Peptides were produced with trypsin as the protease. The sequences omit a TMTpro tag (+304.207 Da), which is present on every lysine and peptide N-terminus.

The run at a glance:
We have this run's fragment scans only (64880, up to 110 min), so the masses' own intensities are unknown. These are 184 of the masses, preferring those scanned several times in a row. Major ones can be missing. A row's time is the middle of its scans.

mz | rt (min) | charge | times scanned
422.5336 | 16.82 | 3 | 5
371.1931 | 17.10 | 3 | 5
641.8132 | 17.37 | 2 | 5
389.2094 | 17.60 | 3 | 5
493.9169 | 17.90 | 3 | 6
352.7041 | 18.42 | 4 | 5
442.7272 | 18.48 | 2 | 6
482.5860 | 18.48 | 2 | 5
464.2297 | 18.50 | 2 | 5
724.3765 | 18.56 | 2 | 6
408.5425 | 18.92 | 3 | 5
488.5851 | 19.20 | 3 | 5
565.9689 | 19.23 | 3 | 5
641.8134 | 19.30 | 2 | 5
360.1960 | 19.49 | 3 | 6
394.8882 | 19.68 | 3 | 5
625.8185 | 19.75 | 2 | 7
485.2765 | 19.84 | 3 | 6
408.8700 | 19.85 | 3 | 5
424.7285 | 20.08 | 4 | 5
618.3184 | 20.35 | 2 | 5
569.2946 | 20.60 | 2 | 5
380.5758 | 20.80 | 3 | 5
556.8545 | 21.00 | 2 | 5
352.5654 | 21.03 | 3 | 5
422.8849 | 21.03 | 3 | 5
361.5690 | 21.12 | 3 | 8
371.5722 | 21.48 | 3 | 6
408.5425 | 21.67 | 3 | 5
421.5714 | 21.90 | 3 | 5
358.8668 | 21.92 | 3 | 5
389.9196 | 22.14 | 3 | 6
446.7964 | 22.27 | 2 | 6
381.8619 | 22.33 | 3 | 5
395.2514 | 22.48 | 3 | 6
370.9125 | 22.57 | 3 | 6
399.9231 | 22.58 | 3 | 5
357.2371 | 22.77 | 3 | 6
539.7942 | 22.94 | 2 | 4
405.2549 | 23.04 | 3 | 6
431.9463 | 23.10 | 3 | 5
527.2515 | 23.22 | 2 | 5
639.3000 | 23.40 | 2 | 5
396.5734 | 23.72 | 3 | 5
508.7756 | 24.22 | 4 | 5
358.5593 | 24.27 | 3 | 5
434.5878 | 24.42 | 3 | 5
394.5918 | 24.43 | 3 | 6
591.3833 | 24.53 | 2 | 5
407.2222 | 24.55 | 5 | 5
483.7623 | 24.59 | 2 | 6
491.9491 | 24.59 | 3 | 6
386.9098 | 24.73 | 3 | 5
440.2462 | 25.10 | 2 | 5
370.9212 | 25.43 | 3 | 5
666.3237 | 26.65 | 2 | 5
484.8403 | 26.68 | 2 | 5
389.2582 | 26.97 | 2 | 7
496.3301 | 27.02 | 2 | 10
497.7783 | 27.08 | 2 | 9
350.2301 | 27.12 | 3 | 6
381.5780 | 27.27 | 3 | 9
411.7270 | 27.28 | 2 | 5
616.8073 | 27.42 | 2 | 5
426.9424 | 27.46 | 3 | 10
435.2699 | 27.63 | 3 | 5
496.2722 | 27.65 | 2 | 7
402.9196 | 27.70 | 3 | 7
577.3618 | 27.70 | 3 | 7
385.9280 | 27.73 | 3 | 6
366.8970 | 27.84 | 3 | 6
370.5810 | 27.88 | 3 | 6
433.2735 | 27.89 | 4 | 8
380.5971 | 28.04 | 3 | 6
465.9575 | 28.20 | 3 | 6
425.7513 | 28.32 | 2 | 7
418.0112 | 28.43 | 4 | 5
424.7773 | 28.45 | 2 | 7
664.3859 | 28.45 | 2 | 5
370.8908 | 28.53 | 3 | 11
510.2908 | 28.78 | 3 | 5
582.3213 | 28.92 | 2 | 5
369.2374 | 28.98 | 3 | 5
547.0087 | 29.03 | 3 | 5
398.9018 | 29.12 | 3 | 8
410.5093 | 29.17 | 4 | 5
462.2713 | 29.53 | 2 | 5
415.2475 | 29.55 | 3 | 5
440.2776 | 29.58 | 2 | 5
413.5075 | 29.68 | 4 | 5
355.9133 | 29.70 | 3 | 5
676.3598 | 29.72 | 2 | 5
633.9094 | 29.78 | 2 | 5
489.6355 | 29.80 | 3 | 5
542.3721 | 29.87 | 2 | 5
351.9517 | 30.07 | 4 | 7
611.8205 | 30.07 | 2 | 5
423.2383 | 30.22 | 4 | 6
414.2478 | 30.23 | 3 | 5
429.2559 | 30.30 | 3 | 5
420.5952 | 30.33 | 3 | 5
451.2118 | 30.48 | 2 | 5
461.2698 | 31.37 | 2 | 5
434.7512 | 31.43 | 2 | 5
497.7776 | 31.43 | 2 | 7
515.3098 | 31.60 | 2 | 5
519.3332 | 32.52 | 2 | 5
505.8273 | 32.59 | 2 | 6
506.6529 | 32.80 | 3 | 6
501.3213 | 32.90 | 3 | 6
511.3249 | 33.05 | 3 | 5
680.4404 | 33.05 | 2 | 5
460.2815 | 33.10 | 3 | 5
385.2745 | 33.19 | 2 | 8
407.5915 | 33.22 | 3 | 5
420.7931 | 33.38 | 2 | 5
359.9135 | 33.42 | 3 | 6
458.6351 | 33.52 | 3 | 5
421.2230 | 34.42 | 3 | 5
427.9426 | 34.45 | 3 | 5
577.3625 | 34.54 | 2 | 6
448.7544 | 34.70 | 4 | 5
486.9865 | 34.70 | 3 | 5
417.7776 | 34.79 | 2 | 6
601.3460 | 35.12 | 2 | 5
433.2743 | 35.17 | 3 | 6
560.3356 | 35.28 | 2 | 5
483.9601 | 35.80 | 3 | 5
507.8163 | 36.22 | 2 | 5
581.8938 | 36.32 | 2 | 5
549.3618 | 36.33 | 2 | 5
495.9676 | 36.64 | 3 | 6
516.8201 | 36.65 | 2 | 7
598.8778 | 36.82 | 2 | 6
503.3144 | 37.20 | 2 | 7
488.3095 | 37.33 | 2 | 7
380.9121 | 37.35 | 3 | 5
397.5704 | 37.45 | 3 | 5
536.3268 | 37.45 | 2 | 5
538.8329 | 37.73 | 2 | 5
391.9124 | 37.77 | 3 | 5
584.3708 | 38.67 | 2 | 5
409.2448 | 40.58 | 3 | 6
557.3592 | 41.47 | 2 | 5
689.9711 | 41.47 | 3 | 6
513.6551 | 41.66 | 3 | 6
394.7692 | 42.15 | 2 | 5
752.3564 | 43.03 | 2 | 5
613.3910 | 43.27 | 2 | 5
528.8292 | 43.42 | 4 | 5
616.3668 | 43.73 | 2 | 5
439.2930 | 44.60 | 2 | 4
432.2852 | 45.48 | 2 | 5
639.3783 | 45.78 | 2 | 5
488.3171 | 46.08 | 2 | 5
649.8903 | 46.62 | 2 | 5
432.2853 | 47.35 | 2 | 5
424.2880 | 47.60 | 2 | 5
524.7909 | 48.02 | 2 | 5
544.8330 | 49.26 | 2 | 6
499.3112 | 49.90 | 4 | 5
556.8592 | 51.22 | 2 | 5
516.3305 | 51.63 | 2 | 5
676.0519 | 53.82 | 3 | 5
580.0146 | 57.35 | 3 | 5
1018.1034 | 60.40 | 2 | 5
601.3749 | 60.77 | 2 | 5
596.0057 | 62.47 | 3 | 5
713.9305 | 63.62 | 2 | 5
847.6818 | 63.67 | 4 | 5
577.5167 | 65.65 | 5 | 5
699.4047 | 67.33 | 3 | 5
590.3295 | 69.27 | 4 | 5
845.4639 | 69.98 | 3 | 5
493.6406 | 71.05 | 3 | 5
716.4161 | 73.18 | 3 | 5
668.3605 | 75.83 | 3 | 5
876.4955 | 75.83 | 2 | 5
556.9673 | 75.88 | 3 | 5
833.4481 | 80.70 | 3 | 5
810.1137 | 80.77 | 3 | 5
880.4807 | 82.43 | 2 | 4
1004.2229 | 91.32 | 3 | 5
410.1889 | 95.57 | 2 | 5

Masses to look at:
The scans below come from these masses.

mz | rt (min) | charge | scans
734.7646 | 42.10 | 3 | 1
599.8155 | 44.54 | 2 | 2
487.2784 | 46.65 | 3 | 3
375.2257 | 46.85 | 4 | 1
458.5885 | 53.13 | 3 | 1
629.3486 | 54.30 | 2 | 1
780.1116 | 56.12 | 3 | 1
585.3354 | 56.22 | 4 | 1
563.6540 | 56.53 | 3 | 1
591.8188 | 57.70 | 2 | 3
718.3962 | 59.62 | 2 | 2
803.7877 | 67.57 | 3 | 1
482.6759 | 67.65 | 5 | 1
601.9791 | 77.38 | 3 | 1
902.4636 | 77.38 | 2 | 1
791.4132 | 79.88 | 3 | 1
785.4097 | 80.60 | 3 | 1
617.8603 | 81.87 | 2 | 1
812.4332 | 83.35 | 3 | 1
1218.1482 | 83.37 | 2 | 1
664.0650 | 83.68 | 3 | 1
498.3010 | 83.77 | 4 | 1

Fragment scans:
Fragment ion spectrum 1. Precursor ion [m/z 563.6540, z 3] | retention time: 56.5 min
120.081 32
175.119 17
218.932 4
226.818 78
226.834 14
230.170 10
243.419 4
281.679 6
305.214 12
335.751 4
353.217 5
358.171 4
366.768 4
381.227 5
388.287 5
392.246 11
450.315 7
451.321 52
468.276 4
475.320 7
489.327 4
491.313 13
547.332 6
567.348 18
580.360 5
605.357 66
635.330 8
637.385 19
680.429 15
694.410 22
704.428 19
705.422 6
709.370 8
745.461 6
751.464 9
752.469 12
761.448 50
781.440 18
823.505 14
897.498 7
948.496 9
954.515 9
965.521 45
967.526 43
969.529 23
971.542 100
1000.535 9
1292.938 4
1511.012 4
Putative peptide: SVNVGFSGGEK (0.99)
Interpreted peaks: {"F immonium": 120.081, "y2-H2O++": 281.679, "intact tag": 305.214, "b1": 392.246, "y1": 451.321, "b2": 491.313, "y2": 580.360, "b3": 605.357, "y3": 637.385, "y4": 694.410, "b4": 704.428, "b5": 761.448, "y5": 781.440, "y7-H2O": 967.526}

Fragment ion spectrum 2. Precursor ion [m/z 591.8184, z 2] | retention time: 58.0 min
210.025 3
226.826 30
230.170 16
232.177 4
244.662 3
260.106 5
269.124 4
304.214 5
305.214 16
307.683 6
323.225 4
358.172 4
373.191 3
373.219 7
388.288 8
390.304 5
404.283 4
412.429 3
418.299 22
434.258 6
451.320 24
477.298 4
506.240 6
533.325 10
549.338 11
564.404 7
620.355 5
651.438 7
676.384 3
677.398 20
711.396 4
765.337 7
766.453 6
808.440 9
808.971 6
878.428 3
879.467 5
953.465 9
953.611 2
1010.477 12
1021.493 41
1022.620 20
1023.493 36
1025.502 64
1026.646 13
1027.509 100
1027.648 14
Putative peptide: LMQMAER (0.90)
Interpreted peaks: {"intact tag": 305.214, "y3-NH3": 358.172, "a1": 390.304, "b1": 418.299, "y4": 506.240, "b2": 549.338, "b3": 677.398, "y6": 765.337, "b4": 808.440, "b5": 879.467}

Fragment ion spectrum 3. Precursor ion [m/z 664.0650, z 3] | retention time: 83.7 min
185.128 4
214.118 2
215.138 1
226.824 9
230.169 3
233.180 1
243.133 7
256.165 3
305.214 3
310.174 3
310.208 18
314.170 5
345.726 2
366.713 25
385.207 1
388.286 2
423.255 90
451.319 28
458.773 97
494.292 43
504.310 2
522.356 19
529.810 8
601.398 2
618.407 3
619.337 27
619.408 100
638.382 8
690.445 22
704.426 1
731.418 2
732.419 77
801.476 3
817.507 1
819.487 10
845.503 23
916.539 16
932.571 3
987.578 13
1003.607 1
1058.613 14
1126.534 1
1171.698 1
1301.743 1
Putative peptide: QADLLAAALEAPAK (0.99)
Interpreted peaks: {"internal LA": 185.128, "internal AAA": 214.118, "internal LE-CO": 215.138, "internal LE": 243.133, "internal LAA": 256.165, "intact tag": 305.214, "y3++": 310.208, "internal ALE": 314.170, "y4++": 345.726, "internal AALE": 385.207, "y1": 451.319, "b2": 504.310, "y2": 522.356, "y3-H2O": 601.398, "b3": 619.337, "y3": 619.408, "y4": 690.445, "a4": 704.426, "b4": 732.419, "y5-H2O": 801.476, "a5": 817.507, "y5": 819.487, "b5": 845.503, "b6": 916.539, "y6": 932.571, "b7": 987.578, "y7": 1003.607, "b8": 1058.613, "b9": 1171.698}

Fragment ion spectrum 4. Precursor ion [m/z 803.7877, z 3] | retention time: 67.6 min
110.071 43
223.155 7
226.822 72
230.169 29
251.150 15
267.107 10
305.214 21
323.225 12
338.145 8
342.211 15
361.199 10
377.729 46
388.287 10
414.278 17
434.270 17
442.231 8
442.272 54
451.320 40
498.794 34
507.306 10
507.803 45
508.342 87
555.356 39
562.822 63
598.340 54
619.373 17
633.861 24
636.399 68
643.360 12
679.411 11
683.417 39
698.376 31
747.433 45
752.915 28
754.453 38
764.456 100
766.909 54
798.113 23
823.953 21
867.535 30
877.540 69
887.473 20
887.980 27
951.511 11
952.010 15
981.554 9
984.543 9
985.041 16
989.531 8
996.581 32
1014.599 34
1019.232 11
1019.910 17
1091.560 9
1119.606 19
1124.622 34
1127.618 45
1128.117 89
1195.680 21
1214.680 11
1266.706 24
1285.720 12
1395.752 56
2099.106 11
Putative peptide: HLQALEQAAEHLQQGK (0.99)
Interpreted peaks: {"H immonium": 110.071, "internal HL-CO": 223.155, "internal HL": 251.150, "internal EH": 267.107, "intact tag": 305.214, "internal AEH": 338.145, "b3++": 342.211, "b4++": 377.729, "a1": 414.278, "b5++": 434.270, "internal QALE": 442.231, "b1": 442.272, "y1": 451.320, "b6++": 498.794, "y6++": 507.803, "y2": 508.342, "b2": 555.356, "b7++": 562.822, "b8++": 598.340, "y3-NH3": 619.373, "b9++": 633.861, "y3": 636.399, "y9++": 643.360, "b3": 683.417, "b10++": 698.376, "y4-NH3": 747.433, "b4": 754.453, "y4": 764.456, "b11++": 766.909, "prec-NH3+++": 798.113, "b5": 867.535, "y5": 877.540, "b13++": 887.473, "b13++ isotope": 887.980, "b14++": 951.511, "b14++ isotope": 952.010, "y15++": 984.543, "y15++ isotope": 985.041, "b6": 996.581, "y6": 1014.599, "b8": 1195.680, "y8": 1214.680, "b9": 1266.706, "y9": 1285.720, "b10": 1395.752}

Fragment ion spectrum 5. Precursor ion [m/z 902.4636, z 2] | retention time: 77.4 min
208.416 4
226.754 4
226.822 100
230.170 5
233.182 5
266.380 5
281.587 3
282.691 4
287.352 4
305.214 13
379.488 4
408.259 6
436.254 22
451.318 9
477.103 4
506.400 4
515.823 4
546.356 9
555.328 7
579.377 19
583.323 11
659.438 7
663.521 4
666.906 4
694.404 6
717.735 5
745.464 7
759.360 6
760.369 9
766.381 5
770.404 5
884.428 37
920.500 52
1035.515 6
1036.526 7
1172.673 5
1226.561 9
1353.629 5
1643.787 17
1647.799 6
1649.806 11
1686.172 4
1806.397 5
Putative peptide: MFWDPEDQK (0.99)
Interpreted peaks: {"intact tag": 305.214, "a1": 408.259, "b1": 436.254, "y1": 451.318, "a2": 555.328, "y2": 579.377, "b2": 583.323, "y3": 694.404, "b4": 884.428, "y5": 920.500, "y6": 1035.515, "y6 isotope": 1036.526}

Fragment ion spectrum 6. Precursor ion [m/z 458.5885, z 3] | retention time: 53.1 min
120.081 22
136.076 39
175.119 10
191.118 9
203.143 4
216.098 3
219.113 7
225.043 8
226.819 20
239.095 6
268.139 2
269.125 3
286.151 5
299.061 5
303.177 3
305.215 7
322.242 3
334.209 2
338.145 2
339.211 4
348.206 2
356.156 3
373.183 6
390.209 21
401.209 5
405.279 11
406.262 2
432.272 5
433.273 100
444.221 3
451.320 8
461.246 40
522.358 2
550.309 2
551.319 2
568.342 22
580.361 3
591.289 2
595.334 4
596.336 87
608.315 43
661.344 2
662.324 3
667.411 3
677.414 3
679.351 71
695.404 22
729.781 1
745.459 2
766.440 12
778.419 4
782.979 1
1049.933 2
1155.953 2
Putative peptide: QYVAFASQR (0.99)
Interpreted peaks: {"F immonium": 120.081, "Y immonium": 136.076, "y1": 175.119, "internal AF-CO": 191.118, "internal SQ": 216.098, "internal AF": 219.113, "y2-NH3": 286.151, "y2": 303.177, "intact tag": 305.215, "y3-NH3": 373.183, "y3": 390.209, "a1": 405.279, "b1": 433.273, "y4-NH3": 444.221, "y4": 461.246, "a2": 568.342, "y5-NH3": 591.289, "b2": 596.336, "y5": 608.315, "y6-H2O": 661.344, "y6-NH3": 662.324, "a3": 667.411, "y6": 679.351, "b3": 695.404, "b4": 766.440, "y7": 778.419}

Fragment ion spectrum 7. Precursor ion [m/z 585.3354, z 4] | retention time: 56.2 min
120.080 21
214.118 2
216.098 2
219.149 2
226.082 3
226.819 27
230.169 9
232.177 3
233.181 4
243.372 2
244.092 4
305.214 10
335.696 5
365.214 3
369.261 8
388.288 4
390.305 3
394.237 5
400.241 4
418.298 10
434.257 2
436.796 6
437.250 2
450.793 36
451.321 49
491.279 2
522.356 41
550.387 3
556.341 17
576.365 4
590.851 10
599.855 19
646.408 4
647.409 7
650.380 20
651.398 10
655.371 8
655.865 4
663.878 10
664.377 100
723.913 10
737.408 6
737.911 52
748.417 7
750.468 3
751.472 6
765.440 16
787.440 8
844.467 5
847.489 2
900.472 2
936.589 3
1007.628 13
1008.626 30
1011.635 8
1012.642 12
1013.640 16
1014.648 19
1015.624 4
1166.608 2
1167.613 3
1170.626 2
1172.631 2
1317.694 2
Putative peptide: KYPNSEFVNEAK (0.99)
Interpreted peaks: {"F immonium": 120.080, "internal VN": 214.118, "internal NE-CO": 216.098, "internal NE-H2O": 226.082, "internal NE": 244.092, "intact tag": 305.214, "b1++": 369.261, "b2++": 450.793, "y1": 451.321, "y2": 522.356, "b4++": 556.341, "b5-H2O++": 590.851, "b5++": 599.855, "y3": 651.398, "b6-H2O++": 655.371, "b6-NH3++": 655.865, "b6++": 664.377, "b7++": 737.911, "y4-NH3": 748.417, "y4": 765.440, "b8++": 787.440, "b9++": 844.467, "y5-NH3": 847.489, "b10-NH3++": 900.472}

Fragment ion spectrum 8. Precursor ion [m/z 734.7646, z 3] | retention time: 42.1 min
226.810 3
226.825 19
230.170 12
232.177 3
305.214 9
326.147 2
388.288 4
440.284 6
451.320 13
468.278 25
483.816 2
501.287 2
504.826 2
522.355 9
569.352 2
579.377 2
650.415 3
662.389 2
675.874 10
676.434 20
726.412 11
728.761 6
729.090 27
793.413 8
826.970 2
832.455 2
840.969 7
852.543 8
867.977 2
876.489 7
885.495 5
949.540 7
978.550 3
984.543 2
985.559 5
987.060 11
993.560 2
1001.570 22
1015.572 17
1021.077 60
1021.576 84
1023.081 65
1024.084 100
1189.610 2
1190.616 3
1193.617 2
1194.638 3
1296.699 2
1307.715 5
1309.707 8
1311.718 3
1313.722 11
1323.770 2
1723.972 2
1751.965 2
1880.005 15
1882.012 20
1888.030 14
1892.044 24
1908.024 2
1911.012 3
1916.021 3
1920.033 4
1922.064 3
Putative peptide: KDREWQTQAK (0.99)
Interpreted peaks: {"intact tag": 305.214, "y1": 451.320, "b3++": 504.826, "y2": 522.355, "b4++": 569.352, "y3": 650.415, "b5++": 662.389, "y8++": 675.874, "b6++": 726.412, "prec-H2O+++": 728.761, "prec-NH3+++": 729.090, "b8-NH3++": 832.455, "b8++": 840.969, "b2": 852.543, "b9-NH3++": 867.977, "b9++": 876.489, "y7": 1194.638, "b5": 1323.770, "a9": 1723.972, "b9": 1751.965}
Probable second peptide in the scan: YPNNPGAK, 2+, precursor 734.92. Ions: y3 579.377, y4 676.434, b4 793.413, y7 1001.570

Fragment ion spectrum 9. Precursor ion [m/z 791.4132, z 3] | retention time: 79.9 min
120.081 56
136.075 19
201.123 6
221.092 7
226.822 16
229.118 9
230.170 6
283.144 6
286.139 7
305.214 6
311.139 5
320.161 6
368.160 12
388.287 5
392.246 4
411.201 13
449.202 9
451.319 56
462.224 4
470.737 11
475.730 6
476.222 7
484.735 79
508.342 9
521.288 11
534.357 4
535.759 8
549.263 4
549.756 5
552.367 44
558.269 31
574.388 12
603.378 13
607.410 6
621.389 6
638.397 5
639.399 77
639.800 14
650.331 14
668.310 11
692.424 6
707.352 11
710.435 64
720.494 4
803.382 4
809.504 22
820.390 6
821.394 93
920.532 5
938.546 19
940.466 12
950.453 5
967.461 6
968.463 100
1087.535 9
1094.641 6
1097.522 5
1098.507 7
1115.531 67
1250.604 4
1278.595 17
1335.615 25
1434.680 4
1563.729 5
Putative peptide: SEEGNFFYGVEVASTK (0.99)
Interpreted peaks: {"F immonium": 120.081, "Y immonium": 136.075, "internal VE-CO": 201.123, "internal YG": 221.092, "internal VE": 229.118, "internal FY-CO": 283.144, "internal GVE": 286.139, "intact tag": 305.214, "internal FY": 311.139, "internal YGV": 320.161, "internal FYG": 368.160, "b1": 392.246, "internal YGVE": 449.202, "y1": 451.319, "b2": 521.288, "y2-H2O": 534.357, "y2": 552.367, "y3-H2O": 621.389, "y3": 639.399, "b3": 650.331, "y4-H2O": 692.424, "b4": 707.352, "y4": 710.435, "b5-H2O": 803.382, "y5": 809.504, "b5": 821.394, "y6-H2O": 920.532, "y6": 938.546, "a6": 940.466, "b6-H2O": 950.453, "b6": 968.463, "a7": 1087.535, "y8": 1094.641, "b7-H2O": 1097.522, "b7-NH3": 1098.507, "b7": 1115.531, "a8": 1250.604, "b8": 1278.595, "b9": 1335.615, "b10": 1434.680, "b11": 1563.729}

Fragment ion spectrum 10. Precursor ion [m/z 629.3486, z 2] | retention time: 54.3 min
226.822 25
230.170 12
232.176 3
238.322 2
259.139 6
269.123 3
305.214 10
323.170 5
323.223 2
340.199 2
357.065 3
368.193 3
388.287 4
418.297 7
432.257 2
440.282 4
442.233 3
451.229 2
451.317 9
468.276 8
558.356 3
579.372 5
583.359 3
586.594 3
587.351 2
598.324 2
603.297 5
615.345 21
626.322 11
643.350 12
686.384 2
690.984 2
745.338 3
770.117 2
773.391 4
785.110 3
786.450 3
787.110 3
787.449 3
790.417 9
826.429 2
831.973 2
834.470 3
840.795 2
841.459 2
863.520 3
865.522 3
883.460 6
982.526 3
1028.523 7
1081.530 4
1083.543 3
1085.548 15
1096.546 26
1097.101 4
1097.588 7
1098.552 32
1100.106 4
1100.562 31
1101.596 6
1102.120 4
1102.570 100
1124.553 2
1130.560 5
Putative peptide: YFPNGVTR (0.99)
Interpreted peaks: {"y2-NH3": 259.139, "intact tag": 305.214, "y4": 432.257, "a1": 440.282, "b1": 468.276, "a2": 587.351, "b2": 615.345, "y6-NH3": 626.322, "y6": 643.350, "y7-NH3": 773.391, "y7": 790.417, "b4": 826.429, "b5": 883.460, "b6": 982.526}

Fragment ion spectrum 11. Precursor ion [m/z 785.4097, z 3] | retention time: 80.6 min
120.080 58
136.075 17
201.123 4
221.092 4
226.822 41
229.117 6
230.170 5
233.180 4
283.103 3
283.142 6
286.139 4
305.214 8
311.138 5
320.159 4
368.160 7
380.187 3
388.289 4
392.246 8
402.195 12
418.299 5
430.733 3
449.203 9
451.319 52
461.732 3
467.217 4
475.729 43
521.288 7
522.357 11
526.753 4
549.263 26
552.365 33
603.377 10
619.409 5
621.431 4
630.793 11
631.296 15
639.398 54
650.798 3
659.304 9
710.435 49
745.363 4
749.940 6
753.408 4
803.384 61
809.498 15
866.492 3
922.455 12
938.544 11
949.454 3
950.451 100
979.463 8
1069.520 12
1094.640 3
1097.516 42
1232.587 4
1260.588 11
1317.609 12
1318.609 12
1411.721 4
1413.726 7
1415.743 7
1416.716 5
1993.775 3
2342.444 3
Against scan 9, the neutral mass is about 18.01 Da lighter. The peaks in common include scan 9's b2, y1, y2, y3, y4, y5, y6 and y8. Shifted by that mass: scan 9's b5 to 803.384, b6 to 950.451, b7 to 1097.516, b8 to 1260.588, b9 to 1317.609.
Putative peptide: SEE[Dehydrated]GNFFYGVEVASTK (0.85)
Interpreted peaks: {"F immonium": 120.080, "Y immonium": 136.075, "internal VE-CO": 201.123, "internal YG": 221.092, "internal VE": 229.117, "internal E[Dehydrated]GN": 283.103, "internal FY-CO": 283.142, "internal GVE": 286.139, "intact tag": 305.214, "internal FY": 311.138, "internal YGV": 320.159, "internal FYG": 368.160, "b1": 392.246, "internal YGVE": 449.203, "y1": 451.319, "b2": 521.288, "y2": 552.365, "y3": 639.398, "y4": 710.435, "b5": 803.384, "y5": 809.498, "a6": 922.455, "y6": 938.544, "b6": 950.451, "a7": 1069.520, "y8": 1094.640, "b7": 1097.516, "a8": 1232.587, "b8": 1260.588, "b9": 1317.609, "b9 isotope": 1318.609}

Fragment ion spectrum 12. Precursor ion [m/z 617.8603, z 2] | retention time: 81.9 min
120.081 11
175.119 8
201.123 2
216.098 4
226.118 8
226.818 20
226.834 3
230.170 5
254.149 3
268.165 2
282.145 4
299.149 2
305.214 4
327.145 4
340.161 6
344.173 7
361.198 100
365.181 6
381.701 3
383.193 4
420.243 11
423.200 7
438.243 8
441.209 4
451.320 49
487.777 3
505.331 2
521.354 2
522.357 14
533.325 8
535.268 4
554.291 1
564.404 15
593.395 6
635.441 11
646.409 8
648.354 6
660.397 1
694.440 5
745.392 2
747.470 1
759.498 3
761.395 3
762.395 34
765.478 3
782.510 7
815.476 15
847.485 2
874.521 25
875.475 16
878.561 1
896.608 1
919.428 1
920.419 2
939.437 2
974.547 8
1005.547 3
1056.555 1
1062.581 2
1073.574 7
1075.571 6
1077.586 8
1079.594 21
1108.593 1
Putative peptide: DLLIDWR (0.99)
Interpreted peaks: {"y1": 175.119, "intact tag": 305.214, "y2-NH3": 344.173, "y2": 361.198, "b1": 420.243, "a2": 505.331, "b2": 533.325, "b3": 646.409, "b4": 759.498, "y6": 815.476, "b5": 874.521}
Probable second peptide in the scan: DDLNLVLATAAK, 3+, precursor 618.04. Ions: y1 451.320, y2 522.357, b2 535.268, y3 593.395, b3 648.354, y4 694.440, b4 762.395, y5 765.478, b5 875.475, y6 878.561, b6 974.547

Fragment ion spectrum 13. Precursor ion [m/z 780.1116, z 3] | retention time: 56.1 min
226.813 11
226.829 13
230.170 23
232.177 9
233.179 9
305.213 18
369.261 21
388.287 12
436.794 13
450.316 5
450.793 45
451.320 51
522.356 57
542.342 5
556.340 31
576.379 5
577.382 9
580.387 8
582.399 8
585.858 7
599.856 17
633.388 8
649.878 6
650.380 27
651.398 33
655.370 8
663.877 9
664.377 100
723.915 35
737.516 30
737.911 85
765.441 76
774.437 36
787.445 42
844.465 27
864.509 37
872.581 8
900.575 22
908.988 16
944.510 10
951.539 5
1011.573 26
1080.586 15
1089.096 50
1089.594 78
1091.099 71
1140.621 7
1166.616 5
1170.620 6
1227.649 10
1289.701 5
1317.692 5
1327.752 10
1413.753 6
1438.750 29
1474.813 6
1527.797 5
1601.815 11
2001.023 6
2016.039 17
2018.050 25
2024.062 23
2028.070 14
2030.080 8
The same neutral mass as scan 7, at another charge and at about the same time. Shared peaks include that scan's b6++, b7++, b8++, b9++, y1, y2, y3 and y4.
Putative peptide: KYPNSEFVNEAK (0.99)
Interpreted peaks: {"intact tag": 305.213, "b1++": 369.261, "b2++": 450.793, "y1": 451.320, "y2": 522.356, "b4++": 556.340, "b5++": 599.856, "y3-H2O": 633.388, "y3": 651.398, "b6-H2O++": 655.370, "b6++": 664.377, "b1": 737.516, "b7++": 737.911, "y4": 765.441, "prec-NH3+++": 774.437, "b8++": 787.445, "b9++": 844.465, "y5": 864.509, "a2": 872.581, "b2": 900.575, "b10++": 908.988, "b11++": 944.510, "y6": 1011.573, "y7": 1140.621, "y8": 1227.649, "b6": 1327.752, "y10": 1438.750, "b7": 1474.813, "y11": 1601.815}

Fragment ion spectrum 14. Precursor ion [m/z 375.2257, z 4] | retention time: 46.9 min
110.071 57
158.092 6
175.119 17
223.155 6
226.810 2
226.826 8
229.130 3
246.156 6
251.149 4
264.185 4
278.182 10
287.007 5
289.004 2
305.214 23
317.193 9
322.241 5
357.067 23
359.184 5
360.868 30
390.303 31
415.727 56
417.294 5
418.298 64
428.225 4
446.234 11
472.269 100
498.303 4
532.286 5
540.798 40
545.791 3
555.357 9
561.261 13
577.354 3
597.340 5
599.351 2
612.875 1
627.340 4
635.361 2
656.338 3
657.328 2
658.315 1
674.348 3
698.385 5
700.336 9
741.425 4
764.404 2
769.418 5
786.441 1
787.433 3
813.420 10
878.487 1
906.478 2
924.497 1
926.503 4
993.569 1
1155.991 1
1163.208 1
Putative peptide: IHLLRDEAAR (0.99)
Interpreted peaks: {"H immonium": 110.071, "y1-NH3": 158.092, "y1": 175.119, "internal HL-CO": 223.155, "y2-NH3": 229.130, "y2": 246.156, "internal HL": 251.149, "b2++": 278.182, "intact tag": 305.214, "y3": 317.193, "y6++": 359.184, "y9+++": 360.868, "a1": 390.303, "y7++": 415.727, "b1": 418.298, "y4-H2O": 428.225, "y4": 446.234, "y8++": 472.269, "internal LLRD": 498.303, "y9-NH3++": 532.286, "y9++": 540.798, "b2": 555.357, "y5": 561.261, "y6-NH3": 700.336, "y7-NH3": 813.420, "y8-NH3": 926.503}

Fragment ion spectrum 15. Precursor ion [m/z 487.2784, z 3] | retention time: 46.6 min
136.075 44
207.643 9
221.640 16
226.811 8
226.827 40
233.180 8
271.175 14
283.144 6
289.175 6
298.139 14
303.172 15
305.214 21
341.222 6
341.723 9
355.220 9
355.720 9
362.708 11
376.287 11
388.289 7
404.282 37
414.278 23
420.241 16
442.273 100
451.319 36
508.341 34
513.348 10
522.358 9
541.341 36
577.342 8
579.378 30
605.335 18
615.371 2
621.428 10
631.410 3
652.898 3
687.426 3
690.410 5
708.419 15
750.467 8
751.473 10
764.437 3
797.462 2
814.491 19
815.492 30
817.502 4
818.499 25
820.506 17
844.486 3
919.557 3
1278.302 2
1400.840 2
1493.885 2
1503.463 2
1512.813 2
Putative peptide: HYFEGAK (0.99)
Interpreted peaks: {"Y immonium": 136.075, "b1++": 221.640, "b2++": 303.172, "intact tag": 305.214, "a1": 414.278, "b1": 442.273, "y1": 451.319, "y2": 522.358, "a2": 577.342, "y3": 579.378, "b2": 605.335, "y4-H2O": 690.410, "y4": 708.419}

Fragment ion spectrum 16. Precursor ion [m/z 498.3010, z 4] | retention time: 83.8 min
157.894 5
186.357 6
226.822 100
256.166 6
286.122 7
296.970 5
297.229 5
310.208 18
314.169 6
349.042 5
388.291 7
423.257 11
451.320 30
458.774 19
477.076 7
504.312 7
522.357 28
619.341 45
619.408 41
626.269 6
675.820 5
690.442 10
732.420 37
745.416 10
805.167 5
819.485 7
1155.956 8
Same neutral mass as scan 3, at another charge and at about the same time. Shared peaks include scan 3's b3, b4, y1, y2, y3, y3++, y4 and y5.
Putative peptide: QADLLAAALEAPAK (0.99)
Interpreted peaks: {"internal LAA": 256.166, "y3++": 310.208, "internal ALE": 314.169, "y1": 451.320, "b2": 504.312, "y2": 522.357, "b3": 619.341, "y3": 619.408, "y4": 690.442, "b4": 732.420, "y5": 819.485}

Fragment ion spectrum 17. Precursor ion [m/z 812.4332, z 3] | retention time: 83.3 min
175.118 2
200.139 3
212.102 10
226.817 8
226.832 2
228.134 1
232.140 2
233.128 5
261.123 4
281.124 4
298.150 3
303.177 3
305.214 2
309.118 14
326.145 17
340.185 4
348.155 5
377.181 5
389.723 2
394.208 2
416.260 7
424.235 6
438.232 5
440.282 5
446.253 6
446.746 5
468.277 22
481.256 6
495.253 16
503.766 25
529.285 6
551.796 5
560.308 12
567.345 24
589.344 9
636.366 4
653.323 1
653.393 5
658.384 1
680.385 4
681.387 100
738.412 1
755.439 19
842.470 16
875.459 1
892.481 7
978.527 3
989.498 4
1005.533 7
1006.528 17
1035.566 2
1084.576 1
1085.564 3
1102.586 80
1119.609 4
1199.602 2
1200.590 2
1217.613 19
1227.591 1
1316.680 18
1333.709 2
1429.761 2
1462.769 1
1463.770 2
Putative peptide: YVNPNNIVDPYSPLELAGR (0.99)
Interpreted peaks: {"y1": 175.118, "internal NI-CO": 200.139, "internal NP": 212.102, "internal NI": 228.134, "y2": 232.140, "internal PY-CO": 233.128, "internal PY": 261.123, "y3": 303.177, "intact tag": 305.214, "internal NPN": 326.145, "internal PLE": 340.185, "internal PYS": 348.155, "y4": 416.260, "a1": 440.282, "b1": 468.277, "y10++": 551.796, "b2": 567.345, "internal PNNIVD": 653.323, "a3": 653.393, "y6": 658.384, "b3": 681.387, "y7-NH3": 738.412, "y7": 755.439, "y8": 842.470, "b5-NH3": 875.459, "b5": 892.481, "a6": 978.527, "b6-NH3": 989.498, "y9": 1005.533, "b6": 1006.528, "y10-H2O": 1084.576, "y10-NH3": 1085.564, "y10": 1102.586, "b7": 1119.609, "y11-H2O": 1199.602, "y11-NH3": 1200.590, "y11": 1217.613, "y12": 1316.680, "b9": 1333.709, "y13": 1429.761}

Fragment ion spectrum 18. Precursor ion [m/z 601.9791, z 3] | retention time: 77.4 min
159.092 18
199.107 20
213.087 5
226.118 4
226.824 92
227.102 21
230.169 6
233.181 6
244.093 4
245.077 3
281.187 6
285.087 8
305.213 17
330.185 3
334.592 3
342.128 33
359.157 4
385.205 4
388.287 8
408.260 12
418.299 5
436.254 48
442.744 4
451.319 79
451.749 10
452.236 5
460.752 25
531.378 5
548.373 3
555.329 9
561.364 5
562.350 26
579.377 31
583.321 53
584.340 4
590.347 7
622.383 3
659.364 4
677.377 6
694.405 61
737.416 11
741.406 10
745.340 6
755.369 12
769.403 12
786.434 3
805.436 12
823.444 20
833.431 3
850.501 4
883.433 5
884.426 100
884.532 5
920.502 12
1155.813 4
The same neutral mass as scan 5, in a different charge state and at about the same time. Recurring here: that scan's b1, b2, b4, y1, y2, y3 and y5.
Putative peptide: MFWDPEDQK (0.99)
Interpreted peaks: {"W immonium": 159.092, "internal PE-CO": 199.107, "internal DP": 213.087, "internal PE": 227.102, "internal DQ": 244.093, "internal ED": 245.077, "intact tag": 305.213, "internal DPE": 342.128, "a1": 408.260, "b1": 436.254, "y1": 451.319, "y5-H2O++": 451.749, "y5-NH3++": 452.236, "y5++": 460.752, "a2": 555.329, "y2-H2O": 561.364, "y2-NH3": 562.350, "y2": 579.377, "b2": 583.321, "y3-NH3": 677.377, "y3": 694.405, "a3": 741.406, "b3": 769.403, "y4-H2O": 805.436, "y4": 823.444, "b4": 884.426, "y5": 920.502}

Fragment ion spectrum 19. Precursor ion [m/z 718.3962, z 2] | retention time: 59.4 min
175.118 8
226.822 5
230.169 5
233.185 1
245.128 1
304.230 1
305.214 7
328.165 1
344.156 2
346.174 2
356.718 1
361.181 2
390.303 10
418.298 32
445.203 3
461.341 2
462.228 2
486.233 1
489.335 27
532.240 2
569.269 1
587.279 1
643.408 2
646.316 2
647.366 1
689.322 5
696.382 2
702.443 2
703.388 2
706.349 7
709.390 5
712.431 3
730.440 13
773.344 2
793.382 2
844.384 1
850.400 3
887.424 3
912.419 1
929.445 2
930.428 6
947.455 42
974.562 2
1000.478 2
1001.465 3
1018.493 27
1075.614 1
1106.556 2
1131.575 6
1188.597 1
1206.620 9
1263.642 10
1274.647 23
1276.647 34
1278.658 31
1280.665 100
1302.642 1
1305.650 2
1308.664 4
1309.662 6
Putative peptide: LAPGSPFTGER (0.99)
Interpreted peaks: {"y1": 175.118, "internal PF": 245.128, "intact tag": 305.214, "internal PFT-H2O": 328.165, "y3-NH3": 344.156, "internal PFT": 346.174, "y3": 361.181, "a1": 390.303, "b1": 418.298, "y4-NH3": 445.203, "a2": 461.341, "y4": 462.228, "internal PGSPF": 486.233, "b2": 489.335, "internal PFTGE": 532.240, "internal PGSPFT": 587.279, "b4": 643.408, "y6-NH3": 689.322, "a5": 702.443, "y6": 706.349, "prec-H2O++": 709.390, "b5-H2O": 712.431, "b5": 730.440, "y7": 793.382, "y8": 850.400, "y9-H2O": 929.445, "y9-NH3": 930.428, "y9": 947.455, "b7": 974.562, "y10-H2O": 1000.478, "y10-NH3": 1001.465, "y10": 1018.493, "b8": 1075.614}

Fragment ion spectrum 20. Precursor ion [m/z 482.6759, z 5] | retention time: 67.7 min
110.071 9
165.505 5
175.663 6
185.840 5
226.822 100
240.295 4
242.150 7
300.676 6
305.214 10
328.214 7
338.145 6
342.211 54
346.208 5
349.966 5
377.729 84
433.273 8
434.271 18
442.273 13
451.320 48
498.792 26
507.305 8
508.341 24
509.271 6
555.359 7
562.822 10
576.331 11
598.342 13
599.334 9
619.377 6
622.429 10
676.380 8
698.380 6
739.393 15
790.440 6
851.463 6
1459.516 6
The same neutral mass as scan 4, in a different charge state and at about the same time. Shared peaks include scan 4's b4++, b5++, b6++, b7++, b8++, b10++, y1 and y2.
Putative peptide: HLQALEQAAEHLQQGK (0.99)
Interpreted peaks: {"H immonium": 110.071, "internal LQ": 242.150, "intact tag": 305.214, "internal AEH": 338.145, "b3++": 342.211, "b4++": 377.729, "b5++": 434.271, "b1": 442.273, "y1": 451.320, "b6++": 498.792, "y2": 508.341, "b2": 555.359, "b7++": 562.822, "b8++": 598.342, "y8-NH3++": 599.334, "y3-NH3": 619.377, "b10++": 698.380}

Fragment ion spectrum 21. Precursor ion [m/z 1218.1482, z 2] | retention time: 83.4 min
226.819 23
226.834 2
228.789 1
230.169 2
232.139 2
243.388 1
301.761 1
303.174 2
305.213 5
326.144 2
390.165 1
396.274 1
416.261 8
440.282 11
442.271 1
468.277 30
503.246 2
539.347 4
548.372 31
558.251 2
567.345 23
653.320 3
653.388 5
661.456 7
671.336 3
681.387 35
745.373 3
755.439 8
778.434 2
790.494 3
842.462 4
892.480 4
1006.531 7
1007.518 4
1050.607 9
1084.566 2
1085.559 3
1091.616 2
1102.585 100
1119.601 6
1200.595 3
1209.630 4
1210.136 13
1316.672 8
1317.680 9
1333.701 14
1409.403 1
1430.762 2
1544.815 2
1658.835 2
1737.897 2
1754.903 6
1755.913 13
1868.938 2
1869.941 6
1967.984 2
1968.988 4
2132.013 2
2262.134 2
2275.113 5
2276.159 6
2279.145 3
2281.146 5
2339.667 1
The same neutral mass as scan 17, in a different charge state and at about the same time. Shared peaks include that scan's b9, y2, y3, y4, y7, y8, y10 and y12.
Putative peptide: YVNPNNIVDPYSPLELAGR (0.99)
Interpreted peaks: {"y2": 232.139, "y3": 303.174, "intact tag": 305.213, "internal NPN": 326.144, "y4": 416.261, "a1": 440.282, "b1": 468.277, "a2": 539.347, "b2": 567.345, "internal PNNIVD": 653.320, "a3": 653.388, "b3": 681.387, "y7": 755.439, "b4": 778.434, "y8": 842.462, "b5": 892.480, "b6": 1006.531, "y10-H2O": 1084.566, "y10-NH3": 1085.559, "a7": 1091.616, "y10": 1102.585, "b7": 1119.601, "y11-NH3": 1200.595, "prec-NH3++": 1209.630, "y12": 1316.672, "y12 isotope": 1317.680, "b9": 1333.701, "b10": 1430.762, "y16-NH3": 1737.897, "y16": 1754.903, "y16 isotope": 1755.913, "y17": 1868.938, "y18": 1967.984, "y18 isotope": 1968.988}

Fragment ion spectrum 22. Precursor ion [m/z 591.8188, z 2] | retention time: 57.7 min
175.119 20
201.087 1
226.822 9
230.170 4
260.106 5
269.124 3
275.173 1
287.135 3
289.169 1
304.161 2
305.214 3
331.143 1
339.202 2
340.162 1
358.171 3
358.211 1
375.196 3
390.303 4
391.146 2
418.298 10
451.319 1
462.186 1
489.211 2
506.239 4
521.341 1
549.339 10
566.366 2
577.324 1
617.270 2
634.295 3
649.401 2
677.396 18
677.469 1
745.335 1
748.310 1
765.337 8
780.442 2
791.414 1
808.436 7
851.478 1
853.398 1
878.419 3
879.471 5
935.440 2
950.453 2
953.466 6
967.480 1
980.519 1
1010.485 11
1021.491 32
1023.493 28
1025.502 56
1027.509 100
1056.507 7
Same precursor as scan 2 and at about the same time. Recurring here: scan 2's b1, b2, b3, b4, b5, y4 and y6.
Putative peptide: LMQMAER (0.99)
Interpreted peaks: {"y1": 175.119, "y2-NH3": 287.135, "y2": 304.161, "intact tag": 305.214, "internal QMA": 331.143, "y3-NH3": 358.171, "y3": 375.196, "a1": 390.303, "internal MQM": 391.146, "b1": 418.298, "internal MQMA": 462.186, "y4-NH3": 489.211, "y4": 506.239, "a2": 521.341, "b2": 549.339, "y5-NH3": 617.270, "y5": 634.295, "a3": 649.401, "b3": 677.396, "y6-NH3": 748.310, "y6": 765.337, "a4": 780.442, "b4-NH3": 791.414, "b4": 808.436, "a5": 851.478, "b5": 879.471}

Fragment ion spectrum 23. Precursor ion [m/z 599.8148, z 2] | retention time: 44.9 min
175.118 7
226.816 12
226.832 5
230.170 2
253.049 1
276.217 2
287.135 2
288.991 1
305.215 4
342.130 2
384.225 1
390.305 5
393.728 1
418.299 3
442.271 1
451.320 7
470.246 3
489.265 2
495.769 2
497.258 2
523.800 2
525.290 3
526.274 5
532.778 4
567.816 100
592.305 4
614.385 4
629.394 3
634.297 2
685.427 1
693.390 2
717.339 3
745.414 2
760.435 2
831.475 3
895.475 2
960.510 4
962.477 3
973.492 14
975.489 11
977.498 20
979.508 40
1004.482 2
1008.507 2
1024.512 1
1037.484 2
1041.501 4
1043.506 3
Relative to scan 22, the neutral mass is about 15.99 Da heavier. Shared peaks include scan 22's b1, y1 and y5. Shifted by that mass: that scan's b3 to 693.390, b5 to 895.475.
Putative peptide: LM[Oxidation]QMAER (0.90)
Interpreted peaks: {"y1": 175.118, "y2-NH3": 287.135, "intact tag": 305.215, "a1": 390.305, "b1": 418.299, "prec-CH4SO++": 567.816, "b3-CH4SO": 629.394, "y5": 634.297, "b3": 693.390, "y6-CH4SO": 717.339, "b4-CH4SO": 760.435, "b5-CH4SO": 831.475, "b5": 895.475, "b6-CH4SO": 960.510, "b6": 1024.512}

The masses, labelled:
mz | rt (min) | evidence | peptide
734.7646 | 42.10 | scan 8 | KDREWQTQAK
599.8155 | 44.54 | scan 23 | LM[Oxidation]QMAER
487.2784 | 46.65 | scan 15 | HYFEGAK
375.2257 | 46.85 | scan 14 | IHLLRDEAAR
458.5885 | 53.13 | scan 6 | QYVAFASQR
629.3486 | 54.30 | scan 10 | YFPNGVTR
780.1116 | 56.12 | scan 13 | KYPNSEFVNEAK
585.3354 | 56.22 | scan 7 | KYPNSEFVNEAK
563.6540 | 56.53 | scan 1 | SVNVGFSGGEK
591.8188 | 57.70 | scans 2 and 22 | LMQMAER
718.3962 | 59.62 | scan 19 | LAPGSPFTGER
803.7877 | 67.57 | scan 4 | HLQALEQAAEHLQQGK
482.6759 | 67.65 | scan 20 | HLQALEQAAEHLQQGK
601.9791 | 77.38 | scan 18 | MFWDPEDQK
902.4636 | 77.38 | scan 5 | MFWDPEDQK
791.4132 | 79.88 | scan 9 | SEEGNFFYGVEVASTK
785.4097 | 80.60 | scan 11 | SEE[Dehydrated]GNFFYGVEVASTK
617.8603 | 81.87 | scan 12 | DLLIDWR
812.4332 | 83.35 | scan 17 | YVNPNNIVDPYSPLELAGR
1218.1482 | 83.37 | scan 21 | YVNPNNIVDPYSPLELAGR
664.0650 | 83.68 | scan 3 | QADLLAAALEAPAK
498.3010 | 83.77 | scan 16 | QADLLAAALEAPAK